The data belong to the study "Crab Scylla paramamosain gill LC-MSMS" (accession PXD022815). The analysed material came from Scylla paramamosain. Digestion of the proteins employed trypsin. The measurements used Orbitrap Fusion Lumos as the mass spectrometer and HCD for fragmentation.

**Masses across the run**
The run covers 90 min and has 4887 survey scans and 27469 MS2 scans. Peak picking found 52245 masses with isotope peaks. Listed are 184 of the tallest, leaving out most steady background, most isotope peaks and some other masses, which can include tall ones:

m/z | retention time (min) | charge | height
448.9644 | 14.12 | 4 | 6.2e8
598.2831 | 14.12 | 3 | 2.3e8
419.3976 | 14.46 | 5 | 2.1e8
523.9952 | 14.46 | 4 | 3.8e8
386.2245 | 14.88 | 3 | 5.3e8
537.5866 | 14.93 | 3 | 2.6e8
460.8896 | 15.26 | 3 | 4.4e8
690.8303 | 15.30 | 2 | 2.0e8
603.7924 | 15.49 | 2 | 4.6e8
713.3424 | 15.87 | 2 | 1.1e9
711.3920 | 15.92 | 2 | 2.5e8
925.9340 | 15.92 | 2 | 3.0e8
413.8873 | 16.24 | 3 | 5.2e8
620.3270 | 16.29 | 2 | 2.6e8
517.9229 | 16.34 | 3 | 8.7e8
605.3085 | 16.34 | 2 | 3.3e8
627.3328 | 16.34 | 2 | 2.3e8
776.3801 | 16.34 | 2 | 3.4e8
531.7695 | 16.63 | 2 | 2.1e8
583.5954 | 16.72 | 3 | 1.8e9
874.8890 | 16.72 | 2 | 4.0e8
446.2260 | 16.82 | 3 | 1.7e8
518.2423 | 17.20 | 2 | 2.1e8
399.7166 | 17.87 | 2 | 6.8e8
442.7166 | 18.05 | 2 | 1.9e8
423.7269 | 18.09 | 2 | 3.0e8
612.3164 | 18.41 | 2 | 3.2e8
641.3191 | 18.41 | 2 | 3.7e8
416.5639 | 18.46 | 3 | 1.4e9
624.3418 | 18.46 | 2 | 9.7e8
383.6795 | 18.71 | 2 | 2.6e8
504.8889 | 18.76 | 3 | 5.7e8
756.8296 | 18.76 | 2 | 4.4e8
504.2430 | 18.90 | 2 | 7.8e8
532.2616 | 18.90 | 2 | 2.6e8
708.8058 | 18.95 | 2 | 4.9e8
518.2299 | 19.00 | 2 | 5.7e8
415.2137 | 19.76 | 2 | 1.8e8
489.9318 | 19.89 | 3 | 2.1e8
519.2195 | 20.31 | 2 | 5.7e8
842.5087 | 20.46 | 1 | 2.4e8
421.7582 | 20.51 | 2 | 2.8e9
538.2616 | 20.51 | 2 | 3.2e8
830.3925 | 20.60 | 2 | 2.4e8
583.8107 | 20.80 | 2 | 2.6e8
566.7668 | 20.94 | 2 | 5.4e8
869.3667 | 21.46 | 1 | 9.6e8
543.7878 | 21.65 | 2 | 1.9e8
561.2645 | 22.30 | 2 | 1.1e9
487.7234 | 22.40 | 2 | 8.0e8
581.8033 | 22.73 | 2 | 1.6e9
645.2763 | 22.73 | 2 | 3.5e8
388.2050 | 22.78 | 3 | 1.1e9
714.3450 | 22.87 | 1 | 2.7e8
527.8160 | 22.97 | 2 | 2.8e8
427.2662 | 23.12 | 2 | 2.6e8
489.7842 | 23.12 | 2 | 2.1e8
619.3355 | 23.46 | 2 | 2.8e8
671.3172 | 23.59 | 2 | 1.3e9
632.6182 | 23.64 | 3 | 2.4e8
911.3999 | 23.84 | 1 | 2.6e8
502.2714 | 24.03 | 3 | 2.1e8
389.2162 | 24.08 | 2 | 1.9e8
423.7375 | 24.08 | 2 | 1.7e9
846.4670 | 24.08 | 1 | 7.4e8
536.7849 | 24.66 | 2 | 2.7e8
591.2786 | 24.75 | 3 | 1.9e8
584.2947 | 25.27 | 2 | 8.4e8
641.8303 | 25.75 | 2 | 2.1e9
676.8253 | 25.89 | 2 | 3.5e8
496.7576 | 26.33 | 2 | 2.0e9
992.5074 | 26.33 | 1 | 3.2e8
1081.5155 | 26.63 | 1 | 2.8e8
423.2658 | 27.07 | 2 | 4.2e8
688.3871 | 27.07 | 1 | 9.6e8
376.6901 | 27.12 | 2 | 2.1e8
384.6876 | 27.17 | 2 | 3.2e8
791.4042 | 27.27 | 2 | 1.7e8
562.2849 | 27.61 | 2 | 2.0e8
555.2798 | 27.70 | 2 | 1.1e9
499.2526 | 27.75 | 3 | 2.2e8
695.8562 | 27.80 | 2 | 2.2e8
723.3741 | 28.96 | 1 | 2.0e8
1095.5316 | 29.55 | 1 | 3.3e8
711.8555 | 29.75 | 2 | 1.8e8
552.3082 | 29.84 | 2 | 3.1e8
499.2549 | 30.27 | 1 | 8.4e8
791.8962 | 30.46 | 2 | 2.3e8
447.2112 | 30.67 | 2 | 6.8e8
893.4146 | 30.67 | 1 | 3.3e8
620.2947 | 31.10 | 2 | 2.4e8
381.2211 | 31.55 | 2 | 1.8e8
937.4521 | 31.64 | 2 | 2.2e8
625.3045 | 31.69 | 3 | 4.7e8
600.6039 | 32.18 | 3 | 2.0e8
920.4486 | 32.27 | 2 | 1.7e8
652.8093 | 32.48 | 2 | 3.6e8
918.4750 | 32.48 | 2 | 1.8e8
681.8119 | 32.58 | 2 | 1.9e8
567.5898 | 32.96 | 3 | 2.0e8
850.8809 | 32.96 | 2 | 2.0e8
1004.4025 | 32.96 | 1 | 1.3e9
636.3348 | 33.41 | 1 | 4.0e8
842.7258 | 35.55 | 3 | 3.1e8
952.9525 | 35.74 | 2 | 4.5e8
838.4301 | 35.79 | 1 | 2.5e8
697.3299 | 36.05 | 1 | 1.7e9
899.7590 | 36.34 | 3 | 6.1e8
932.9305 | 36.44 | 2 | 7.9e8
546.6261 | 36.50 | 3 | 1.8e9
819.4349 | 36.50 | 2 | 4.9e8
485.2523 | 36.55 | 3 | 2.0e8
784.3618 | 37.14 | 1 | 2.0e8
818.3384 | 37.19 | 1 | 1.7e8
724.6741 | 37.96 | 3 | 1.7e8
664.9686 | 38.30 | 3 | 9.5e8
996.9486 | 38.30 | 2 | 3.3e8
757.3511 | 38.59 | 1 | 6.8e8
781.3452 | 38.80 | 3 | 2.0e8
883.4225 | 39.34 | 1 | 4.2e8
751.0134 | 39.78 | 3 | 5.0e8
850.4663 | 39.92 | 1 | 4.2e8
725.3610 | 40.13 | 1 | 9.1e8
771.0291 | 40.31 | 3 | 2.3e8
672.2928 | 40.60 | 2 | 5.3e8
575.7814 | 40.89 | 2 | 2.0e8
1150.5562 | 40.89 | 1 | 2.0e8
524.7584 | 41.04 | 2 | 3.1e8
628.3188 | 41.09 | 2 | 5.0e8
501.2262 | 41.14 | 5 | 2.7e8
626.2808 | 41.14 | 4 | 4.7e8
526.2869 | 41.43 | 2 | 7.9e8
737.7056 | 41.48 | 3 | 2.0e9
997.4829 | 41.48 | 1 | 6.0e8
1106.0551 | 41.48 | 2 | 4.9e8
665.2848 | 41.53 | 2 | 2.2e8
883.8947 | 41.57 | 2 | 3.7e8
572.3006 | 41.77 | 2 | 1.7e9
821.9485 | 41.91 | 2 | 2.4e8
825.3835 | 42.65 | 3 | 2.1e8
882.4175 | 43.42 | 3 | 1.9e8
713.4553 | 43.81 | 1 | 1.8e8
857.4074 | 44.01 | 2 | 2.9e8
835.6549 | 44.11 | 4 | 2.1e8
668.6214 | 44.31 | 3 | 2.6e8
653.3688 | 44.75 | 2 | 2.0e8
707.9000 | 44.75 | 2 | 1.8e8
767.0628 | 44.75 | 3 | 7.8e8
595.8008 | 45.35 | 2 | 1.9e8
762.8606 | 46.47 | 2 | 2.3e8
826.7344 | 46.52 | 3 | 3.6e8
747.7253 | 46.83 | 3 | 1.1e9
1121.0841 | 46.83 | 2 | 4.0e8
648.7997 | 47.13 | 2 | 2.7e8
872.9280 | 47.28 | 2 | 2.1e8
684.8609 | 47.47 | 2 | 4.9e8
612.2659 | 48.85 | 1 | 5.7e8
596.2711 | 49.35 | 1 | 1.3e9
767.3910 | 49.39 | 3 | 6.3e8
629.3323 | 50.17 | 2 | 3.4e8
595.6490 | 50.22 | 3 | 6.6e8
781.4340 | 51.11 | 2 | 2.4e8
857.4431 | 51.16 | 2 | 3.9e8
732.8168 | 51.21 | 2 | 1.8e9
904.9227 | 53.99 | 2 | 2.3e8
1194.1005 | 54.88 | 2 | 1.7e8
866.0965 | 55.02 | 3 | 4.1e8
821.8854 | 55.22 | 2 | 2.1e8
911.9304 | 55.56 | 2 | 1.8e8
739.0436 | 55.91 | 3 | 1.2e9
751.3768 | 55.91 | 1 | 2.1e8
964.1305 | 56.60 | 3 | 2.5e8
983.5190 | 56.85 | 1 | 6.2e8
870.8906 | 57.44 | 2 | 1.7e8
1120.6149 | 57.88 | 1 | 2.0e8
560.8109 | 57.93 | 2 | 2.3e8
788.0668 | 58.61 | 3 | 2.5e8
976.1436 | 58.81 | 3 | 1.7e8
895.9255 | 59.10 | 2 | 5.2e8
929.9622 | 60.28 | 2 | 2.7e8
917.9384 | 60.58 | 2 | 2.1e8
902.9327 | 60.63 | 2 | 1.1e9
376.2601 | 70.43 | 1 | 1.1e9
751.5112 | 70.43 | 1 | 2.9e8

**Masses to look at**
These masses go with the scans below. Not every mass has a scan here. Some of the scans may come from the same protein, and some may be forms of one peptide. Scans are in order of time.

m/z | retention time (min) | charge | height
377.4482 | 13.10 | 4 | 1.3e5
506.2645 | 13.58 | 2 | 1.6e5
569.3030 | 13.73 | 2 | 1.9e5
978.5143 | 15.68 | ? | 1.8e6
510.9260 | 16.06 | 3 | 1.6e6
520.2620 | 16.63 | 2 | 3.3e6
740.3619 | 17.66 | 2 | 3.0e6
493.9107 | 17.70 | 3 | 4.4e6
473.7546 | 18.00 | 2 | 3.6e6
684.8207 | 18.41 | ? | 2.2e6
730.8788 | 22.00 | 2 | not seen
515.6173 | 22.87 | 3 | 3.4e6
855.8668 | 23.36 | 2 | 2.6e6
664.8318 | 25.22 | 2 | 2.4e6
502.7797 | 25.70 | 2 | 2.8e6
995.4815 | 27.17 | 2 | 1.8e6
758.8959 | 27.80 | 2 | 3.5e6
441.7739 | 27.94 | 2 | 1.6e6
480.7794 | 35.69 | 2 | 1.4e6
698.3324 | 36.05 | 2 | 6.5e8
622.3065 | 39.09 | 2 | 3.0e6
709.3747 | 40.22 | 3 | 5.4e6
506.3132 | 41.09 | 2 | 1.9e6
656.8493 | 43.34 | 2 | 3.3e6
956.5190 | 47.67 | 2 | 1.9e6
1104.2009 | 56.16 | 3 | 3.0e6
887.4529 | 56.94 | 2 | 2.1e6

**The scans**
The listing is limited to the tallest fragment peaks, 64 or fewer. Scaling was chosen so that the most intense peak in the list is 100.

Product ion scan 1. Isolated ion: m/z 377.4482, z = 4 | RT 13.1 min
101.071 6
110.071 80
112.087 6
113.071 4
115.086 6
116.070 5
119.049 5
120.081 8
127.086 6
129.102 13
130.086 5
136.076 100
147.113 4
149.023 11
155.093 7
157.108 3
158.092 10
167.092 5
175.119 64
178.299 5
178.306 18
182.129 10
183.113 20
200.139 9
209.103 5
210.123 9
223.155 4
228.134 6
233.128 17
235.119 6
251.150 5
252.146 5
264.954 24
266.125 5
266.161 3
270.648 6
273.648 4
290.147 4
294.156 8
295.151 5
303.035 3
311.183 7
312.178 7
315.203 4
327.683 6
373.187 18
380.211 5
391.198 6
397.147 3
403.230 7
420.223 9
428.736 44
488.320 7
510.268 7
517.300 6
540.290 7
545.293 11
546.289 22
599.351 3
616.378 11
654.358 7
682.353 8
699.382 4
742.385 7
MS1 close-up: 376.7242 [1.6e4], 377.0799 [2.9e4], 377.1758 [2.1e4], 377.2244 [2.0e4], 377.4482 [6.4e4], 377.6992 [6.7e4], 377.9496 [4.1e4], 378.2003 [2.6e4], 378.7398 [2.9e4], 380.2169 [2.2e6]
Labelled peaks:
175.12 → y_1
312.18 → y_2
546.29 → y_4
273.65 → y_4++
380.21 → y_6++
428.74 → y_7++
510.27 → y_8++
228.13 → b_2
391.20 → b_3
157.11 → y_1-H2O
158.09 → y_1-NH3
295.15 → y_2-NH3
742.39 → y_6-NH3
420.22 → y_7-NH3++
210.12 → b_2-H2O
101.07 → a_1
200.14 → a_2
373.19 → prec-NH3++++
235.12 → PH internal
311.18 → PGR internal
545.29 → PGRPH internal
682.35 → PGRPHH internal
110.07 → Imm-H
112.09 → Imm-R-NH3
136.08 → Imm-Y
First choice: QVYPYPGRPHHR, probability 99%

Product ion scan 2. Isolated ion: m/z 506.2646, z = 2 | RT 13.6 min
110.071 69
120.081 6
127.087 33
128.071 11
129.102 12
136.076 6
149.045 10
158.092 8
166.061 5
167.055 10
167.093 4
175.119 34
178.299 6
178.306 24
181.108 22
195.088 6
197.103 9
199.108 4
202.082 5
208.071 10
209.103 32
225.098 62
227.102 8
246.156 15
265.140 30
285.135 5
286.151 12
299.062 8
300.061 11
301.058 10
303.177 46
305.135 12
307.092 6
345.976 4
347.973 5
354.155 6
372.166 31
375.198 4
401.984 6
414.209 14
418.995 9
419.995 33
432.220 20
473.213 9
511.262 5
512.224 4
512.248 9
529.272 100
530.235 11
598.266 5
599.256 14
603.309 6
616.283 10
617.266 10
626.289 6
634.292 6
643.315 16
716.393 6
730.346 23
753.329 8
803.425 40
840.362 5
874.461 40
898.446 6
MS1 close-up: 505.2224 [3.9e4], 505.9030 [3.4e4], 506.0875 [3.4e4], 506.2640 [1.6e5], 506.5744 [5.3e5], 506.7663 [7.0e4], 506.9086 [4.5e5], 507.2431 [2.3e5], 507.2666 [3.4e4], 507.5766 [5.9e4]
Labelled peaks:
175.12 → y_1
246.16 → y_2
375.20 → y_3
603.31 → y_5
716.39 → y_6
803.43 → y_7
874.46 → y_8
209.10 → b_2
158.09 → y_1-NH3
181.11 → a_2
110.07 → Imm-H
First choice: HASLVEEAR, probability 99%

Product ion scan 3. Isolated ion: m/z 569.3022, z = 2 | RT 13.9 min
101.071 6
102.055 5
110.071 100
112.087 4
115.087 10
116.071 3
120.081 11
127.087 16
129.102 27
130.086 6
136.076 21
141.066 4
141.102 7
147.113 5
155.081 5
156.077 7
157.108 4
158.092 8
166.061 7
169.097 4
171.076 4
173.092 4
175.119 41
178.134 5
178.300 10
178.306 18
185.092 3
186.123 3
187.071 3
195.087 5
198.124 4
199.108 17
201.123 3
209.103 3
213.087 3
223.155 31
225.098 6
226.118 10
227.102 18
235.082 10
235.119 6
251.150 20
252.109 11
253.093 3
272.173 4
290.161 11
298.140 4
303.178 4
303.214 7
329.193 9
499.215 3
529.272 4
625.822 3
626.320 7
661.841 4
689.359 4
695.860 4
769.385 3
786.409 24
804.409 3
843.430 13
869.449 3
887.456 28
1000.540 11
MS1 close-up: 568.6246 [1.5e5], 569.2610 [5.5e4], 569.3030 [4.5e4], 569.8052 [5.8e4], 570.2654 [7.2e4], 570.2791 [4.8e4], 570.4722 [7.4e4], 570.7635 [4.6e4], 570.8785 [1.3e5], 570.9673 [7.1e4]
Labelled peaks:
175.12 → y_1
689.36 → y_6
786.41 → y_7
887.46 → y_8
1000.54 → y_9
251.15 → b_2
157.11 → y_1-H2O
158.09 → y_1-NH3
769.39 → y_7-NH3
869.45 → y_8-H2O
223.16 → a_2
127.09 → PG-CO internal
155.08 → PG internal
199.11 → TP internal
499.22 → PGSEQ internal
101.07 → Imm-Q
102.06 → Imm-E
110.07 → Imm-H
112.09 → Imm-R-NH3
First choice: HITPGSEQIR, probability 99%

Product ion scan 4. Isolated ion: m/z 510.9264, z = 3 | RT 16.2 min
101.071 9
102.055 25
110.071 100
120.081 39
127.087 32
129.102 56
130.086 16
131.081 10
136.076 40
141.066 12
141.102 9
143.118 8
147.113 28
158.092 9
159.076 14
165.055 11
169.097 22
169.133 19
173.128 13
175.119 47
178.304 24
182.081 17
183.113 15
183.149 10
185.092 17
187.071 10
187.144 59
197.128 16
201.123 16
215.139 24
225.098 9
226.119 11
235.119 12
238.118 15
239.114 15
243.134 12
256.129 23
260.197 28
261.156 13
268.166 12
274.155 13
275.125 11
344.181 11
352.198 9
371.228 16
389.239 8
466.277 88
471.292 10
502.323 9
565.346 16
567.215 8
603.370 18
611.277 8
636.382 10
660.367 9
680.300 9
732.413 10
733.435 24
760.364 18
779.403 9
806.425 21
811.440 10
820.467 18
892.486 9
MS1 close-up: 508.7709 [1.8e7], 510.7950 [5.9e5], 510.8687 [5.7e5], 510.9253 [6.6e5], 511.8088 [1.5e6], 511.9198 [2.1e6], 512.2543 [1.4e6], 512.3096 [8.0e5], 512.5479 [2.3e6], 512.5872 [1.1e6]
Labelled peaks:
147.11 → y_1
260.20 → y_2
389.24 → y_3
502.32 → y_4
603.37 → y_5
732.41 → y_6
215.14 → b_2
352.20 → b_3
611.28 → b_6
129.10 → y_1-H2O
130.09 → y_1-NH3
371.23 → y_3-H2O
197.13 → b_2-H2O
680.30 → b_7-H2O
187.14 → a_2
344.18 → ETI internal
102.06 → Imm-E
110.07 → Imm-H
First choice: ITHSDGSTETIELK, probability 99%

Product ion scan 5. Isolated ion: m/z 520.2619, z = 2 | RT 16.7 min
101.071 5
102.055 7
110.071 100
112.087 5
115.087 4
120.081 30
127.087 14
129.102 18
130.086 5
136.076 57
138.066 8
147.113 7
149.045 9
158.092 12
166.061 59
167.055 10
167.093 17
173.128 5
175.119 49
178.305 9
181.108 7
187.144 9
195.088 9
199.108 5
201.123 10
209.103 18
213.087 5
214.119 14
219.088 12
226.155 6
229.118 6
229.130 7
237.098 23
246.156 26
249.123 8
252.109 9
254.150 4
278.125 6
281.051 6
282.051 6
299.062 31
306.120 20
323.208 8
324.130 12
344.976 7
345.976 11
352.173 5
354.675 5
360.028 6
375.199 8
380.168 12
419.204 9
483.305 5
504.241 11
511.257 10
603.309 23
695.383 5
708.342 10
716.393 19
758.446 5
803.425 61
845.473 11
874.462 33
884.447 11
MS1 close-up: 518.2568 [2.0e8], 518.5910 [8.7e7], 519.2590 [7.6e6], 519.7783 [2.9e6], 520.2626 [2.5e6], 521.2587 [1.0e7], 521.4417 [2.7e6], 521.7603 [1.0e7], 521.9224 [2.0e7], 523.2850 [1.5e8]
Against scan 2, the neutral mass is about 27.99 Da heavier. Shared peaks include scan 2's y_1, y_2, y_3, y_5, y_6, y_7 and y_8. Shifted by that mass: that scan's b_2 to 237.10.
Labelled peaks:
175.12 → y_1
246.16 → y_2
375.20 → y_3
504.24 → y_4
603.31 → y_5
716.39 → y_6
803.43 → y_7
874.46 → y_8
166.06 → b_1
237.10 → b_2
324.13 → b_3
158.09 → y_1-NH3
229.13 → y_2-NH3
219.09 → b_2-H2O
306.12 → b_3-H2O
419.20 → b_4-H2O
138.07 → a_1
209.10 → a_2
511.26 → prec-H2O++
173.13 → SL-CO internal
201.12 → SL internal
229.12 → VE internal
102.06 → Imm-E
110.07 → Imm-H
112.09 → Imm-R-NH3
First choice: (+27.99)-HASLVEEAR, probability 90%

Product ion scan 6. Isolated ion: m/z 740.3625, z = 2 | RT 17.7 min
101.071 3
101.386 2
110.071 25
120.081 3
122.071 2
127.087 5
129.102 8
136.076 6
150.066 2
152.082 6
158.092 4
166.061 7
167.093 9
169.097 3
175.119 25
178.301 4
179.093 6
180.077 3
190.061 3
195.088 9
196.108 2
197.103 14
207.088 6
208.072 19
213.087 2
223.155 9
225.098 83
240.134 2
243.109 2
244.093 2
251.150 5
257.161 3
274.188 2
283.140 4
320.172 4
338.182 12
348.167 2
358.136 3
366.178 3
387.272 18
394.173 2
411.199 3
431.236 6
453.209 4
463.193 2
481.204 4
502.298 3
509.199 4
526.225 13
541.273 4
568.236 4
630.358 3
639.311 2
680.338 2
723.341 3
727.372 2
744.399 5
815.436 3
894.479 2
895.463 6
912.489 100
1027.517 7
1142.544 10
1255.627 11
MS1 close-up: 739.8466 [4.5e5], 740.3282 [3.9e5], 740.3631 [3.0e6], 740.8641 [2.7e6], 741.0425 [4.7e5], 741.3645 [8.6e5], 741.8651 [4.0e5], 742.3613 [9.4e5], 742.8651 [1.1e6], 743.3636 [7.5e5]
Labelled peaks:
175.12 → y_1
274.19 → y_2
387.27 → y_3
502.30 → y_4
630.36 → y_5
744.40 → y_6
815.44 → y_7
912.49 → y_8
1027.52 → y_9
1142.54 → y_10
1255.63 → y_11
225.10 → b_2
338.18 → b_3
453.21 → b_4
568.24 → b_5
158.09 → y_1-NH3
257.16 → y_2-NH3
727.37 → y_6-NH3
894.48 → y_8-H2O
895.46 → y_8-NH3
207.09 → b_2-H2O
320.17 → b_3-H2O
481.20 → b_9-NH3++
197.10 → a_2
169.10 → PA internal
213.09 → DP internal
223.16 → HL-CO internal
243.11 → NQ internal
244.09 → QD internal
251.15 → HL internal
283.14 → PAN internal
358.14 → NQD internal
366.18 → HLD internal
411.20 → PANQ internal
526.23 → PANQD internal
639.31 → PANQDI internal
101.07 → Imm-Q
110.07 → Imm-H
First choice: SHLDDPANQDIVR, probability 99%

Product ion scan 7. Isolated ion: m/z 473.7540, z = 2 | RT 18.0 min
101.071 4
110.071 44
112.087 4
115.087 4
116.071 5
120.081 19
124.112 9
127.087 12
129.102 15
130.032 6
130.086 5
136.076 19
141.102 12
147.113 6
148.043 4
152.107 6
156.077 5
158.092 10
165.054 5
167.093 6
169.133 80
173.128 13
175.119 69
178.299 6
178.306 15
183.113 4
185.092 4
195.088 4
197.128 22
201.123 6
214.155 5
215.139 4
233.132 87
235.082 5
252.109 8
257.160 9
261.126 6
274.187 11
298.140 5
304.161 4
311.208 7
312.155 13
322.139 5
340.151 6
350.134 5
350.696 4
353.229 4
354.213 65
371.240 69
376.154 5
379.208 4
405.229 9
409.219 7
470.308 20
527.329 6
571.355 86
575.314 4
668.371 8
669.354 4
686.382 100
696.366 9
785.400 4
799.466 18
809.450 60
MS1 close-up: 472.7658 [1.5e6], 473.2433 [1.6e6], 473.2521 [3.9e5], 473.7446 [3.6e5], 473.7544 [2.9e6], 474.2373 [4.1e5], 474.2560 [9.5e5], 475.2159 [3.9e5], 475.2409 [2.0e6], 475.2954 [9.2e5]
Labelled peaks:
175.12 → y_1
274.19 → y_2
371.24 → y_3
470.31 → y_4
571.36 → y_5
686.38 → y_6
799.47 → y_7
261.13 → b_2
376.15 → b_3
158.09 → y_1-NH3
257.16 → y_2-NH3
353.23 → y_3-H2O
354.21 → y_3-NH3
668.37 → y_6-H2O
669.35 → y_6-NH3
197.13 → b_2-CH4SO
312.16 → b_3-CH4SO
233.13 → a_2
173.13 → TV-CO internal
183.11 → TV-H2O internal
201.12 → TV internal
112.09 → Imm-R-NH3
First choice: M(+15.99)IDTVPVR, probability 99%

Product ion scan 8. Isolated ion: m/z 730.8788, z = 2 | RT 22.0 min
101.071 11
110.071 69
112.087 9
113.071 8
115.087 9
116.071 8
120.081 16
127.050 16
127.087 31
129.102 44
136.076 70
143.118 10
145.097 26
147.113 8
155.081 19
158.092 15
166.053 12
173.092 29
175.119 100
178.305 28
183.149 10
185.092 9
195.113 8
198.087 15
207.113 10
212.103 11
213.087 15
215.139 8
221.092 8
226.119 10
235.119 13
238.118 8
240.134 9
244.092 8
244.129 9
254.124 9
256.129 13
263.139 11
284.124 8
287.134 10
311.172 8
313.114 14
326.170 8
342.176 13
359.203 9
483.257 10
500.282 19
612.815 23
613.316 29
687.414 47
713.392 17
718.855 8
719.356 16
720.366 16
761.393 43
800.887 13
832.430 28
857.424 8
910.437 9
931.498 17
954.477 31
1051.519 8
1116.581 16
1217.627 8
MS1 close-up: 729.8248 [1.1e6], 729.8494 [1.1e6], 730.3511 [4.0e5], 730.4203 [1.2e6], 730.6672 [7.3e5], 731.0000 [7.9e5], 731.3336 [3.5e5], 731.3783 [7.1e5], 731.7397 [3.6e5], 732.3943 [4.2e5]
Labelled peaks:
175.12 → y_1
359.20 → y_3
761.39 → y_7
832.43 → y_8
931.50 → y_9
1116.58 → y_11
1217.63 → y_12
173.09 → b_2
244.13 → b_3
158.09 → y_1-NH3
342.18 → y_3-NH3
155.08 → b_2-H2O
226.12 → b_3-H2O
145.10 → a_2
238.12 → PGT-H2O internal
256.13 → PGT internal
287.13 → TGQ internal
101.07 → Imm-Q
112.09 → Imm-R-NH3
120.08 → Imm-F
First choice: TAATGQVAPGTFPSR, probability 99%

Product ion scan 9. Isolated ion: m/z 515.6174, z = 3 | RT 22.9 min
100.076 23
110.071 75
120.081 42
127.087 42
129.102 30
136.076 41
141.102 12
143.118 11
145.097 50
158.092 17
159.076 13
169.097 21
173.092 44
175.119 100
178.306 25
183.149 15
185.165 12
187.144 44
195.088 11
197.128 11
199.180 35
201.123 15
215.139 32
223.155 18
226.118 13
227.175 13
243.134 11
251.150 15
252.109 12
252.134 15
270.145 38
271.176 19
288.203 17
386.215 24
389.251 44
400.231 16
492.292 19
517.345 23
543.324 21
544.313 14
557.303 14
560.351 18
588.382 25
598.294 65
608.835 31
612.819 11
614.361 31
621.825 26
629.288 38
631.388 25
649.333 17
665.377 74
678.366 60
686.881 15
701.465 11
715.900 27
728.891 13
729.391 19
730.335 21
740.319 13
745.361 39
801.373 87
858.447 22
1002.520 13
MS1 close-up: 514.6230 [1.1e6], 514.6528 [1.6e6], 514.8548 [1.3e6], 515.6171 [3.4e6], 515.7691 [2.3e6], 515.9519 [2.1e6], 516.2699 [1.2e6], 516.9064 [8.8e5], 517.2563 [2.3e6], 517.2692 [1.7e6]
Labelled peaks: no assignments
First choice: unidentified

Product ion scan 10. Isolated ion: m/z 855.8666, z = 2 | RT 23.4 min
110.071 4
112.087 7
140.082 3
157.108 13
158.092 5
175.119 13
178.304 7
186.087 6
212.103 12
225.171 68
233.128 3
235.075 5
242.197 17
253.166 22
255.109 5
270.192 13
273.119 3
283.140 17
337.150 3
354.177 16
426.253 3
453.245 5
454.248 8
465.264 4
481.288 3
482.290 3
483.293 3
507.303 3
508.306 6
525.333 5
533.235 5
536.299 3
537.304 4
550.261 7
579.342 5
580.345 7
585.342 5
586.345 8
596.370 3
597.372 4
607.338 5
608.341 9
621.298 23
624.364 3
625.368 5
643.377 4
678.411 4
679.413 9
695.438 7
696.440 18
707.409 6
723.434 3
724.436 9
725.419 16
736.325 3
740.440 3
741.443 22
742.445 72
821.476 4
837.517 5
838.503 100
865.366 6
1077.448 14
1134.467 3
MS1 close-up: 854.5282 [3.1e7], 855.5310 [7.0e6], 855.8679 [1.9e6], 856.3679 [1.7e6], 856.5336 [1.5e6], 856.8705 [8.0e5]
Labelled peaks:
175.12 → y_1
550.26 → y_4
621.30 → y_5
736.33 → y_6
865.37 → y_7
1077.45 → y_9
186.09 → b_2
273.12 → b_3
533.24 → b_5
157.11 → y_1-H2O
255.11 → b_3-H2O
158.09 → a_2
112.09 → Imm-R-NH3
First choice: NASM(+15.99)LTPDEDAPYDR, probability 90%

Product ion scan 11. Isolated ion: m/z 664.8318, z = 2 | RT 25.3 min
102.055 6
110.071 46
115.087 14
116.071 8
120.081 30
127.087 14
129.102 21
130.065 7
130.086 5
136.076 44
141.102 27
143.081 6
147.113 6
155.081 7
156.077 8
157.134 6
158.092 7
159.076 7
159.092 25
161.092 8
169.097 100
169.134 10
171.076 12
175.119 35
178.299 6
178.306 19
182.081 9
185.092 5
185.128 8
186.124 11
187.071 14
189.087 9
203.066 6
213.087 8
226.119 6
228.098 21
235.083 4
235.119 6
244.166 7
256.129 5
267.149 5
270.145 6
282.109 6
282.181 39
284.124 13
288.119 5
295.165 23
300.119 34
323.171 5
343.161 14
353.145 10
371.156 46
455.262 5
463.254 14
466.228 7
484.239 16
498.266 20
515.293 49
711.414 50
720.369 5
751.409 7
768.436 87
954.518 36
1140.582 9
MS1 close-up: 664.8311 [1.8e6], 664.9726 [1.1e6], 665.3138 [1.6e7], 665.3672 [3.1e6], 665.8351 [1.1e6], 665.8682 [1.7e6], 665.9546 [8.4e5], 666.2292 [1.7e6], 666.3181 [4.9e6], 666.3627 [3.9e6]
Labelled peaks:
175.12 → y_1
515.29 → y_5
711.41 → y_7
768.44 → y_8
954.52 → y_9
1140.58 → y_11
189.09 → b_2
158.09 → y_1-NH3
498.27 → y_5-NH3
751.41 → y_8-NH3
171.08 → b_2-H2O
228.10 → b_3-H2O
161.09 → a_2
270.15 → PAT internal
288.12 → TGE internal
102.06 → Imm-E
159.09 → Imm-W
First choice: STGEWGPVPATAR, probability 99%

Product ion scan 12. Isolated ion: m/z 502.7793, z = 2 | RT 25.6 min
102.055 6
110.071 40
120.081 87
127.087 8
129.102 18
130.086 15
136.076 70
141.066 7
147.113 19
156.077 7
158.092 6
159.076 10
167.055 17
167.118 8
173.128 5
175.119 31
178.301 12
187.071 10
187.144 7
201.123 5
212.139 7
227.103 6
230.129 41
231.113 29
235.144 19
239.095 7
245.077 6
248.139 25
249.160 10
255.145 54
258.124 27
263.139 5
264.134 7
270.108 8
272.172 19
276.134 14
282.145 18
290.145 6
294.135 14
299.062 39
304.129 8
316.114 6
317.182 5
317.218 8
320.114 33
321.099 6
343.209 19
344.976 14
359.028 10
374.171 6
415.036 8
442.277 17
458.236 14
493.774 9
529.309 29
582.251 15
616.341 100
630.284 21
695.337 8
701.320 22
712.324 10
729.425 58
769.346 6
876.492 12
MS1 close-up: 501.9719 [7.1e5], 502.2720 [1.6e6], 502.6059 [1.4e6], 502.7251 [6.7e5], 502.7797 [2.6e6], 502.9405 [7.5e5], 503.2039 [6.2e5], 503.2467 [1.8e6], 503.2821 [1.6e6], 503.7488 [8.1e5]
Labelled peaks:
175.12 → y_1
272.17 → y_2
442.28 → y_4
529.31 → y_5
616.34 → y_6
729.43 → y_7
876.49 → y_8
276.13 → b_2
158.09 → y_1-NH3
255.15 → y_2-NH3
258.12 → b_2-H2O
458.24 → b_4-H2O
248.14 → a_2
493.77 → prec-H2O++
173.13 → IS-CO internal
201.12 → IS internal
120.08 → Imm-F
First choice: QFISSGLPR, probability 99%

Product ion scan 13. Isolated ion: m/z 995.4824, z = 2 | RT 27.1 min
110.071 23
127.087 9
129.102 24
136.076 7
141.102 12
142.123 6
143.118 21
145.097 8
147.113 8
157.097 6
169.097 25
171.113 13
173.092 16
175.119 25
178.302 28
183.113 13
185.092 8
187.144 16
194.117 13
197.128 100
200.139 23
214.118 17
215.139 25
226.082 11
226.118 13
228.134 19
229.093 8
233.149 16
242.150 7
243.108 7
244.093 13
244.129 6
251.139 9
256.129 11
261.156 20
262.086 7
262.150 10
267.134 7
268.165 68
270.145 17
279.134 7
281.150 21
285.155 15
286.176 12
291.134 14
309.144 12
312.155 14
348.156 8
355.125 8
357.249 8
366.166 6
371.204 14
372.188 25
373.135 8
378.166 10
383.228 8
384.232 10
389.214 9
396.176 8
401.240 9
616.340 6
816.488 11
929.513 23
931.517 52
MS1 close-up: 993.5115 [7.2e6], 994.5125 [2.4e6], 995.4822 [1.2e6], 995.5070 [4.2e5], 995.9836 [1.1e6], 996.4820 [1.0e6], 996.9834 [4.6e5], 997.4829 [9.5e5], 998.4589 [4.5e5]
Labelled peaks:
147.11 → y_1
261.16 → y_2
389.21 → y_3
616.34 → y_5
215.14 → b_2
286.18 → b_3
129.10 → y_1-H2O
244.13 → y_2-NH3
371.20 → y_3-H2O
372.19 → y_3-NH3
197.13 → b_2-H2O
268.17 → b_3-H2O
187.14 → a_2
285.16 → AVN internal
355.13 → ENE-H2O internal
373.14 → ENE internal
First choice: LTAVNIENEEM(+15.99)NNIQNK, probability 85% or something else, probability 15%

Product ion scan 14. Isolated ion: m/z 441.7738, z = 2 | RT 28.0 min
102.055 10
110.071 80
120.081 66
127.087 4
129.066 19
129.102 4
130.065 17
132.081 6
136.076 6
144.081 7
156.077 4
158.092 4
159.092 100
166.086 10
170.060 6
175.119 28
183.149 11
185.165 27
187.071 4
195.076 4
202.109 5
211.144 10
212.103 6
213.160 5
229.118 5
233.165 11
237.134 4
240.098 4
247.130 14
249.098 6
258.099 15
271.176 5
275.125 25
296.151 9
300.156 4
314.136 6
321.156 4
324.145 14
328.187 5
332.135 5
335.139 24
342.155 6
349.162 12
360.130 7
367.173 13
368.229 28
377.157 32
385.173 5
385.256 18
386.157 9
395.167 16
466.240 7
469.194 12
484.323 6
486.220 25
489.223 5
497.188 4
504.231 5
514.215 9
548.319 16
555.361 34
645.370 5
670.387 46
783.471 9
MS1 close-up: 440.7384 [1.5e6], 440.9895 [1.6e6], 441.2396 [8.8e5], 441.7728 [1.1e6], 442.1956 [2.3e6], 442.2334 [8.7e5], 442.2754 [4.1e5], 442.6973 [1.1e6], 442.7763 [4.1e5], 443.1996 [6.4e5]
Labelled peaks:
175.12 → y_1
385.26 → y_3
484.32 → y_4
555.36 → y_5
670.39 → y_6
783.47 → y_7
213.16 → b_2
328.19 → b_3
158.09 → y_1-NH3
271.18 → y_2-NH3
368.23 → y_3-NH3
185.17 → a_2
300.16 → LDA internal
First choice: VLDAVPLR, probability 99%

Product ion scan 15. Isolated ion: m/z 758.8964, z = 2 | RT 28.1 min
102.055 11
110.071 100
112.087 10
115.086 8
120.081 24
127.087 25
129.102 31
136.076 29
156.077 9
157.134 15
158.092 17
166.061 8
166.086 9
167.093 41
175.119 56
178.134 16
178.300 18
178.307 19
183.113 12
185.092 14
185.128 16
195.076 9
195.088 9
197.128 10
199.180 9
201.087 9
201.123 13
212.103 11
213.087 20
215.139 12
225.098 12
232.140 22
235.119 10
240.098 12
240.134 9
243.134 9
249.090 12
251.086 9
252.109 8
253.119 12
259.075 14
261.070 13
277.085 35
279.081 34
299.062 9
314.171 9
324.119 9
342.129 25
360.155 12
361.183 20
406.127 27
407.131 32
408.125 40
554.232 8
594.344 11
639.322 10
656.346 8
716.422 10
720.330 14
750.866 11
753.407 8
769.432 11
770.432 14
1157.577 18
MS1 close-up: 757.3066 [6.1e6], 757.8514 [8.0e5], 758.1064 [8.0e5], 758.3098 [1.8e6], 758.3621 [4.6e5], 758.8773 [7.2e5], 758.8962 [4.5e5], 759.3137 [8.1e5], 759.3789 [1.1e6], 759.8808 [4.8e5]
Labelled peaks: no assignments
First choice: no confident match

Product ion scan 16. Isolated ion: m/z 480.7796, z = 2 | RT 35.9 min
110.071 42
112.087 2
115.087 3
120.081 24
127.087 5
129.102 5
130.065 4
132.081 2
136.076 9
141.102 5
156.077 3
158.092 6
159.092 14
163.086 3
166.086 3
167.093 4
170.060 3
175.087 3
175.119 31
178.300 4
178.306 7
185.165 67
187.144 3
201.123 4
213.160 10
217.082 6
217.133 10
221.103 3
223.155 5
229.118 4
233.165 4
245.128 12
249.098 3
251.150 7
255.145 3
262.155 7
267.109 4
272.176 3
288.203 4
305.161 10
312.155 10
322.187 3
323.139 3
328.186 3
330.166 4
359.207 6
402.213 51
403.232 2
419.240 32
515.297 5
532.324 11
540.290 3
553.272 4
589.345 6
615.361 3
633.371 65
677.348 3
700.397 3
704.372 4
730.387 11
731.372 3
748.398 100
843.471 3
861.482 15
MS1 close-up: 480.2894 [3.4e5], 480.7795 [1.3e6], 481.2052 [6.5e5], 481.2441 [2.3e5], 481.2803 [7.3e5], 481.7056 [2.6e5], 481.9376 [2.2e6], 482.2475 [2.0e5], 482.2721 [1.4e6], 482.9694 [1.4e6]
Labelled peaks:
175.12 → y_1
322.19 → y_2
419.24 → y_3
532.32 → y_4
633.37 → y_5
748.40 → y_6
861.48 → y_7
213.16 → b_2
328.19 → b_3
158.09 → y_1-NH3
305.16 → y_2-NH3
402.21 → y_3-NH3
515.30 → y_4-NH3
615.36 → y_5-H2O
730.39 → y_6-H2O
731.37 → y_6-NH3
843.47 → y_7-H2O
185.17 → a_2
201.12 → ID-CO internal
217.08 → DT internal
217.13 → PF-CO internal
229.12 → ID internal
245.13 → PF internal
312.16 → IDT-H2O internal
330.17 → IDT internal
112.09 → Imm-R-NH3
120.08 → Imm-F
First choice: VIDTLPFR, probability 99%

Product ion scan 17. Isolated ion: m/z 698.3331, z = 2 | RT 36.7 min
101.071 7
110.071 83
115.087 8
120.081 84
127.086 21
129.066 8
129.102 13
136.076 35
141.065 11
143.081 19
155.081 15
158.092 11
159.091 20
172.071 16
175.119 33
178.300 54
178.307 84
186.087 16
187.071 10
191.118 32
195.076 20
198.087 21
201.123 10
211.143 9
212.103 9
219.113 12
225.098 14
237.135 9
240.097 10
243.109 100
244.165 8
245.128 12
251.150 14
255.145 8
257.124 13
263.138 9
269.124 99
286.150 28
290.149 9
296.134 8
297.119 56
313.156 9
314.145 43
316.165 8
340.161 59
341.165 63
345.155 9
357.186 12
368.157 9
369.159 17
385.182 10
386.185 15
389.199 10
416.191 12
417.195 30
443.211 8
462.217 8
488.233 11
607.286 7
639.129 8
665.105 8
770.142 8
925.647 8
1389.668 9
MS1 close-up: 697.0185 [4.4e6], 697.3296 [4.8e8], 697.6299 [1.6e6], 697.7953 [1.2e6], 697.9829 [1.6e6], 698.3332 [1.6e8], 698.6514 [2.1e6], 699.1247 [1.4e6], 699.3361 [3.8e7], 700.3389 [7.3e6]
Labelled peaks: no assignments
First choice: no peptide assigned

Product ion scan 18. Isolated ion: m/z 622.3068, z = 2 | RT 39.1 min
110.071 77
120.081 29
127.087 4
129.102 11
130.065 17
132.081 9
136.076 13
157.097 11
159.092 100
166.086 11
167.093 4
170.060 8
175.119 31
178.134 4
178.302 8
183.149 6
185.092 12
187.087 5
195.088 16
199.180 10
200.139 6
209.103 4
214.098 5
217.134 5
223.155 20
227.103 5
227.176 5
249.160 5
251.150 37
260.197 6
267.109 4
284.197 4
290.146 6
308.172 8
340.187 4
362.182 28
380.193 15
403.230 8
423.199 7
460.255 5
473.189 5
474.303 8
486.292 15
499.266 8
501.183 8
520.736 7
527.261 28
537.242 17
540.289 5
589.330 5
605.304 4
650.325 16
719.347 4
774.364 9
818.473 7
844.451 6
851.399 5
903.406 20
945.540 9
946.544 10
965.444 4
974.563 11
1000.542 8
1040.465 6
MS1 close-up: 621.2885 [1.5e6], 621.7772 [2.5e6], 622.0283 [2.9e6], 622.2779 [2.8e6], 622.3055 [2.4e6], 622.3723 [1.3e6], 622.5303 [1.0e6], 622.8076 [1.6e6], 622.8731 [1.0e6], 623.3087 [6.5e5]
Labelled peaks:
166.09 → y_1
195.09 → b_2
308.17 → b_3
423.20 → b_4
537.24 → b_5
650.33 → b_6
851.40 → b_8
965.44 → b_9
719.35 → b_7-H2O
167.09 → a_2
110.07 → Imm-H
120.08 → Imm-F
First choice: GHLDNISNNLF, probability 95%

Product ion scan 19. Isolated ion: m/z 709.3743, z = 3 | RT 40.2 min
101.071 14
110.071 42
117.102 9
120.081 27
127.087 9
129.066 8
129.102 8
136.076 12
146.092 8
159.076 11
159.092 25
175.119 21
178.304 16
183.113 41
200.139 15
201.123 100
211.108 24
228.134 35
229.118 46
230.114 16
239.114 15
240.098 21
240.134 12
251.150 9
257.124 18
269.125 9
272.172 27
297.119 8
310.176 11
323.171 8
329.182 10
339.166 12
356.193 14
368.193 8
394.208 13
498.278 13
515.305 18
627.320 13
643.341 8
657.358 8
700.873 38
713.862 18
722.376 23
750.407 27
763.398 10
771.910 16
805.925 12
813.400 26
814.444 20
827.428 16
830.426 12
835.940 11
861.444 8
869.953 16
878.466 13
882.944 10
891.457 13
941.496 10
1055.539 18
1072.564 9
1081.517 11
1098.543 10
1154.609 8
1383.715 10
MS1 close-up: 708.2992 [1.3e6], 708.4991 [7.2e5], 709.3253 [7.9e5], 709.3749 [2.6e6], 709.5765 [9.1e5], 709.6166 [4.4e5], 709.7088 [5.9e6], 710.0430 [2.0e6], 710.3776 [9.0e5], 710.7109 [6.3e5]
Labelled peaks: no assignments
First choice: unassigned

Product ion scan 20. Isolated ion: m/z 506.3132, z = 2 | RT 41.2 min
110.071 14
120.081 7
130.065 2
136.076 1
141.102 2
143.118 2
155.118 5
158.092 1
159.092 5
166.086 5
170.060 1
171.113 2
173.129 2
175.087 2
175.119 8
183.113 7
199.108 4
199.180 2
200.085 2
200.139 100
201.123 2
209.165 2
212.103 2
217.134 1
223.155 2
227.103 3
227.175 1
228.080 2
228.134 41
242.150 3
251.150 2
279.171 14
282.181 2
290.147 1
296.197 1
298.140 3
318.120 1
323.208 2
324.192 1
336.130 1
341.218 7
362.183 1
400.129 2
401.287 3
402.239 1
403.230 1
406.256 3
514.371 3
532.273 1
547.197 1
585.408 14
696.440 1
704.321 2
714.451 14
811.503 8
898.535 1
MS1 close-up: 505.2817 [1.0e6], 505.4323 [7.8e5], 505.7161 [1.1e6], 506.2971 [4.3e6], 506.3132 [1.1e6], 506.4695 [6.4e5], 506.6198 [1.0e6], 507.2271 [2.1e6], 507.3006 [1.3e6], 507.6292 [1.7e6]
Labelled peaks:
175.12 → y_1
401.29 → y_3
514.37 → y_4
585.41 → y_5
714.45 → y_6
811.50 → y_7
406.26 → y_7++
898.54 → y_8
201.12 → b_2
158.09 → y_1-NH3
696.44 → y_6-H2O
183.11 → b_2-H2O
173.13 → a_2
298.14 → PEA internal
First choice: LSPEAILLR, probability 99%

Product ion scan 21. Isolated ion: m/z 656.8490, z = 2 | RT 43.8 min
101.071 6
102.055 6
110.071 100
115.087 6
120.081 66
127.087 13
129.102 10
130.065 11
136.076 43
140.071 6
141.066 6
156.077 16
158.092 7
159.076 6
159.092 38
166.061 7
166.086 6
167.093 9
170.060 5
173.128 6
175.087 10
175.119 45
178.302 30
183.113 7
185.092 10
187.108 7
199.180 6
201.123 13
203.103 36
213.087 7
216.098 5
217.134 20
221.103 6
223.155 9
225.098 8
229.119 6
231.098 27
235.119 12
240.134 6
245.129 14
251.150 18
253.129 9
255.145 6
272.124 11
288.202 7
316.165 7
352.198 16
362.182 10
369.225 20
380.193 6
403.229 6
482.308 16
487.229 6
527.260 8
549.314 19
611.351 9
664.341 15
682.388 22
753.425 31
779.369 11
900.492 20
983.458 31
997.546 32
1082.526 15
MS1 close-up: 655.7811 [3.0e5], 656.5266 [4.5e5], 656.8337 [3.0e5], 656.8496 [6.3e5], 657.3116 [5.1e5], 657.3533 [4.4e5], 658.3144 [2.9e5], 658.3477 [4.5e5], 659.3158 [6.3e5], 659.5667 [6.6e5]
Labelled peaks:
175.12 → y_1
369.23 → y_3
482.31 → y_4
611.35 → y_5
682.39 → y_6
753.43 → y_7
900.49 → y_8
997.55 → y_9
201.12 → b_2
158.09 → y_1-NH3
255.15 → y_2-NH3
352.20 → y_3-NH3
183.11 → b_2-H2O
173.13 → a_2
272.12 → AAE internal
316.17 → PFA internal
102.06 → Imm-E
120.08 → Imm-F
First choice: LSDPFAAELPPR, probability 99%

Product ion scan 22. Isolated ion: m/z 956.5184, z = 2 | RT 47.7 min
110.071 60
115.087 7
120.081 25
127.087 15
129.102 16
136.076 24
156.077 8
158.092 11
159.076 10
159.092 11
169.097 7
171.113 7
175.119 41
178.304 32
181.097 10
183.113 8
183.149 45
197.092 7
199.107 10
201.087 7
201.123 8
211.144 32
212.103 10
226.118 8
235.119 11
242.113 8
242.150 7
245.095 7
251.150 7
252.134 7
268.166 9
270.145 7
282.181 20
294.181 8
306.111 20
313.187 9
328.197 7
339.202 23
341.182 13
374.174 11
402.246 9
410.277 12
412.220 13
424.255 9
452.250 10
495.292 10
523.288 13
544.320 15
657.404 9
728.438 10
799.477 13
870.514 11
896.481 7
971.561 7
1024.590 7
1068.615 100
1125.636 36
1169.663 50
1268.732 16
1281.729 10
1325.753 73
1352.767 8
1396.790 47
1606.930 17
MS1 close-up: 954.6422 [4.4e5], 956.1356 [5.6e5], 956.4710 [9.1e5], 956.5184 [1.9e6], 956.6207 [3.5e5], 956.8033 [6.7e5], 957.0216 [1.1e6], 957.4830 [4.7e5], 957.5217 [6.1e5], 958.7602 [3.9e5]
Labelled peaks:
175.12 → y_1
544.32 → y_6
657.40 → y_7
728.44 → y_8
799.48 → y_9
870.51 → y_10
971.56 → y_11
1068.62 → y_12
1169.66 → y_13
1268.73 → y_14
1325.75 → y_15
1396.79 → y_16
1606.93 → y_18
159.08 → b_2
306.11 → b_3
158.09 → y_1-NH3
328.20 → y_3-NH3
242.11 → b_3-CH4SO
452.25 → b_5-CH4SO
523.29 → b_6-CH4SO
171.11 → LG internal
181.10 → TP-H2O internal
183.11 → VT-H2O internal
183.15 → PL-CO internal
199.11 → TP internal
201.12 → VT internal
211.14 → PL internal
242.15 → LAG internal
245.10 → M(+15.99)P internal
252.13 → PTA-H2O internal
270.15 → PTA internal
282.18 → PLA internal
313.19 → AALG internal
339.20 → PLAG internal
341.18 → PTAA internal
412.22 → PTAAA internal
First choice: TGM(+15.99)PLAGVTPTAAALGAAGIR, probability 99%

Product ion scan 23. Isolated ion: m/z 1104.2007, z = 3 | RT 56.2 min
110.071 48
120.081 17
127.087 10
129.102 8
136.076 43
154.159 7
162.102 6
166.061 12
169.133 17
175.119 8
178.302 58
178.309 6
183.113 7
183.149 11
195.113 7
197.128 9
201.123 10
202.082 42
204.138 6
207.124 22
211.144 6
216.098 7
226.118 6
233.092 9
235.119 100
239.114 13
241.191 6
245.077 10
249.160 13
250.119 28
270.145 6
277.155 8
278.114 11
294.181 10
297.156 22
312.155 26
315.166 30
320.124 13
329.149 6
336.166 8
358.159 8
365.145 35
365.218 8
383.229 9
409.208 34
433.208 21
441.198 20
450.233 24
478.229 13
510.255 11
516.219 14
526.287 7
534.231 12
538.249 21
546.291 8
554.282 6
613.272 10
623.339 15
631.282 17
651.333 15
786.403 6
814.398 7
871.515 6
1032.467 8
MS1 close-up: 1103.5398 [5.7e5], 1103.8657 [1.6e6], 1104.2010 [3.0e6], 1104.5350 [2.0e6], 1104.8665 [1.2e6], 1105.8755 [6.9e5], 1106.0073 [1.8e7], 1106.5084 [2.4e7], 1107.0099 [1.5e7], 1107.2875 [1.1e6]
Labelled peaks: no assignments
First choice: no confident match

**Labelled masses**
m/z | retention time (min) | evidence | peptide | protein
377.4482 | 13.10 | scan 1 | QVYPYPGRPHHR | Fibrinogen C-terminal domain-containing protein (A0AAW0U822)
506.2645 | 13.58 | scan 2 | HASLVEEAR | Fibrinogen C-terminal domain-containing protein (A0AAW0U822)
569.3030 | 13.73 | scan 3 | HITPGSEQIR | Aconitate hydratase, mitochondrial (A0AAW0ULK6)
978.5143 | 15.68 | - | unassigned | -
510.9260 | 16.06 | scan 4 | ITHSDGSTETIELK | Aconitate hydratase, mitochondrial (A0AAW0ULK6)
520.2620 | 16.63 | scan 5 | (+27.99)-HASLVEEAR | Fibrinogen C-terminal domain-containing protein (A0AAW0U822)
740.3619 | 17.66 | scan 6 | SHLDDPANQDIVR | Aconitate hydratase, mitochondrial (A0AAW0ULK6)
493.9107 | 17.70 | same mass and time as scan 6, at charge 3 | SHLDDPANQDIVR | Aconitate hydratase, mitochondrial (A0AAW0ULK6)
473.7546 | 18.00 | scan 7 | M(+15.99)IDTVPVR | Dumpy (A0AAW0TUY6)
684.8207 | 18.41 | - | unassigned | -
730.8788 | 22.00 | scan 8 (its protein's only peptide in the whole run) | TAATGQVAPGTFPSR | Uncharacterized protein (A0AAW0SKX3) (rests on one peptide)
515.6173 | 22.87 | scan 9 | unassigned | -
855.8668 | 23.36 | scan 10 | NASM(+15.99)LTPDEDAPYDR | Aconitate hydratase, mitochondrial (A0AAW0ULK6)
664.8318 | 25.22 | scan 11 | STGEWGPVPATAR | Aconitate hydratase, mitochondrial (A0AAW0ULK6)
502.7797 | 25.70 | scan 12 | QFISSGLPR | Aconitate hydratase, mitochondrial (A0AAW0ULK6)
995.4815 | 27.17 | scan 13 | LTAVNIENEEM(+15.99)NNIQNK | Aconitate hydratase, mitochondrial (A0AAW0ULK6)
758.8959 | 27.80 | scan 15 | unassigned | -
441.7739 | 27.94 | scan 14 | VLDAVPLR | Dumpy (A0AAW0TUY6)
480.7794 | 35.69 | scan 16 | VIDTLPFR | Dumpy (A0AAW0TUY6)
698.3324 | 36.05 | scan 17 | unassigned | -
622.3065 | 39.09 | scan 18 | GHLDNISNNLF | Aconitate hydratase, mitochondrial (A0AAW0ULK6)
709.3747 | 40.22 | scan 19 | unassigned | -
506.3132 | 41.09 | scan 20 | LSPEAILLR | Plastin-2 (A0AAW0U5A9)
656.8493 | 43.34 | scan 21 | LSDPFAAELPPR | Aconitate hydratase, mitochondrial (A0AAW0ULK6)
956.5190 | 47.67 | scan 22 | TGM(+15.99)PLAGVTPTAAALGAAGIR | RRM domain-containing protein (A0AAW0TKU6)
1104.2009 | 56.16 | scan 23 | unassigned | -
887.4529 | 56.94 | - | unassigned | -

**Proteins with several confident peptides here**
- Scans 1, 2 and 5: 2 peptides of Fibrinogen C-terminal domain-containing protein (O3P69_005763, A0AAW0U822). These scans cover residues 68-76 and 111-122 of its 400 residues.
- Scans 3, 4, 6, 10, 11, 12, 13, 18 and 21: 9 peptides of Aconitate hydratase, mitochondrial (O3P69_003036, A0AAW0ULK6). These scans cover residues 39-51, 76-84, 289-303, 382-391, 491-502, 575-615 and 709-722 of its 748 residues.
- Scans 7, 14 and 16: 3 peptides of Dumpy (O3P69_017261, A0AAW0TUY6). These scans cover residues 5621-5628, 5948-5955 and 7173-7180 of its 7672 residues.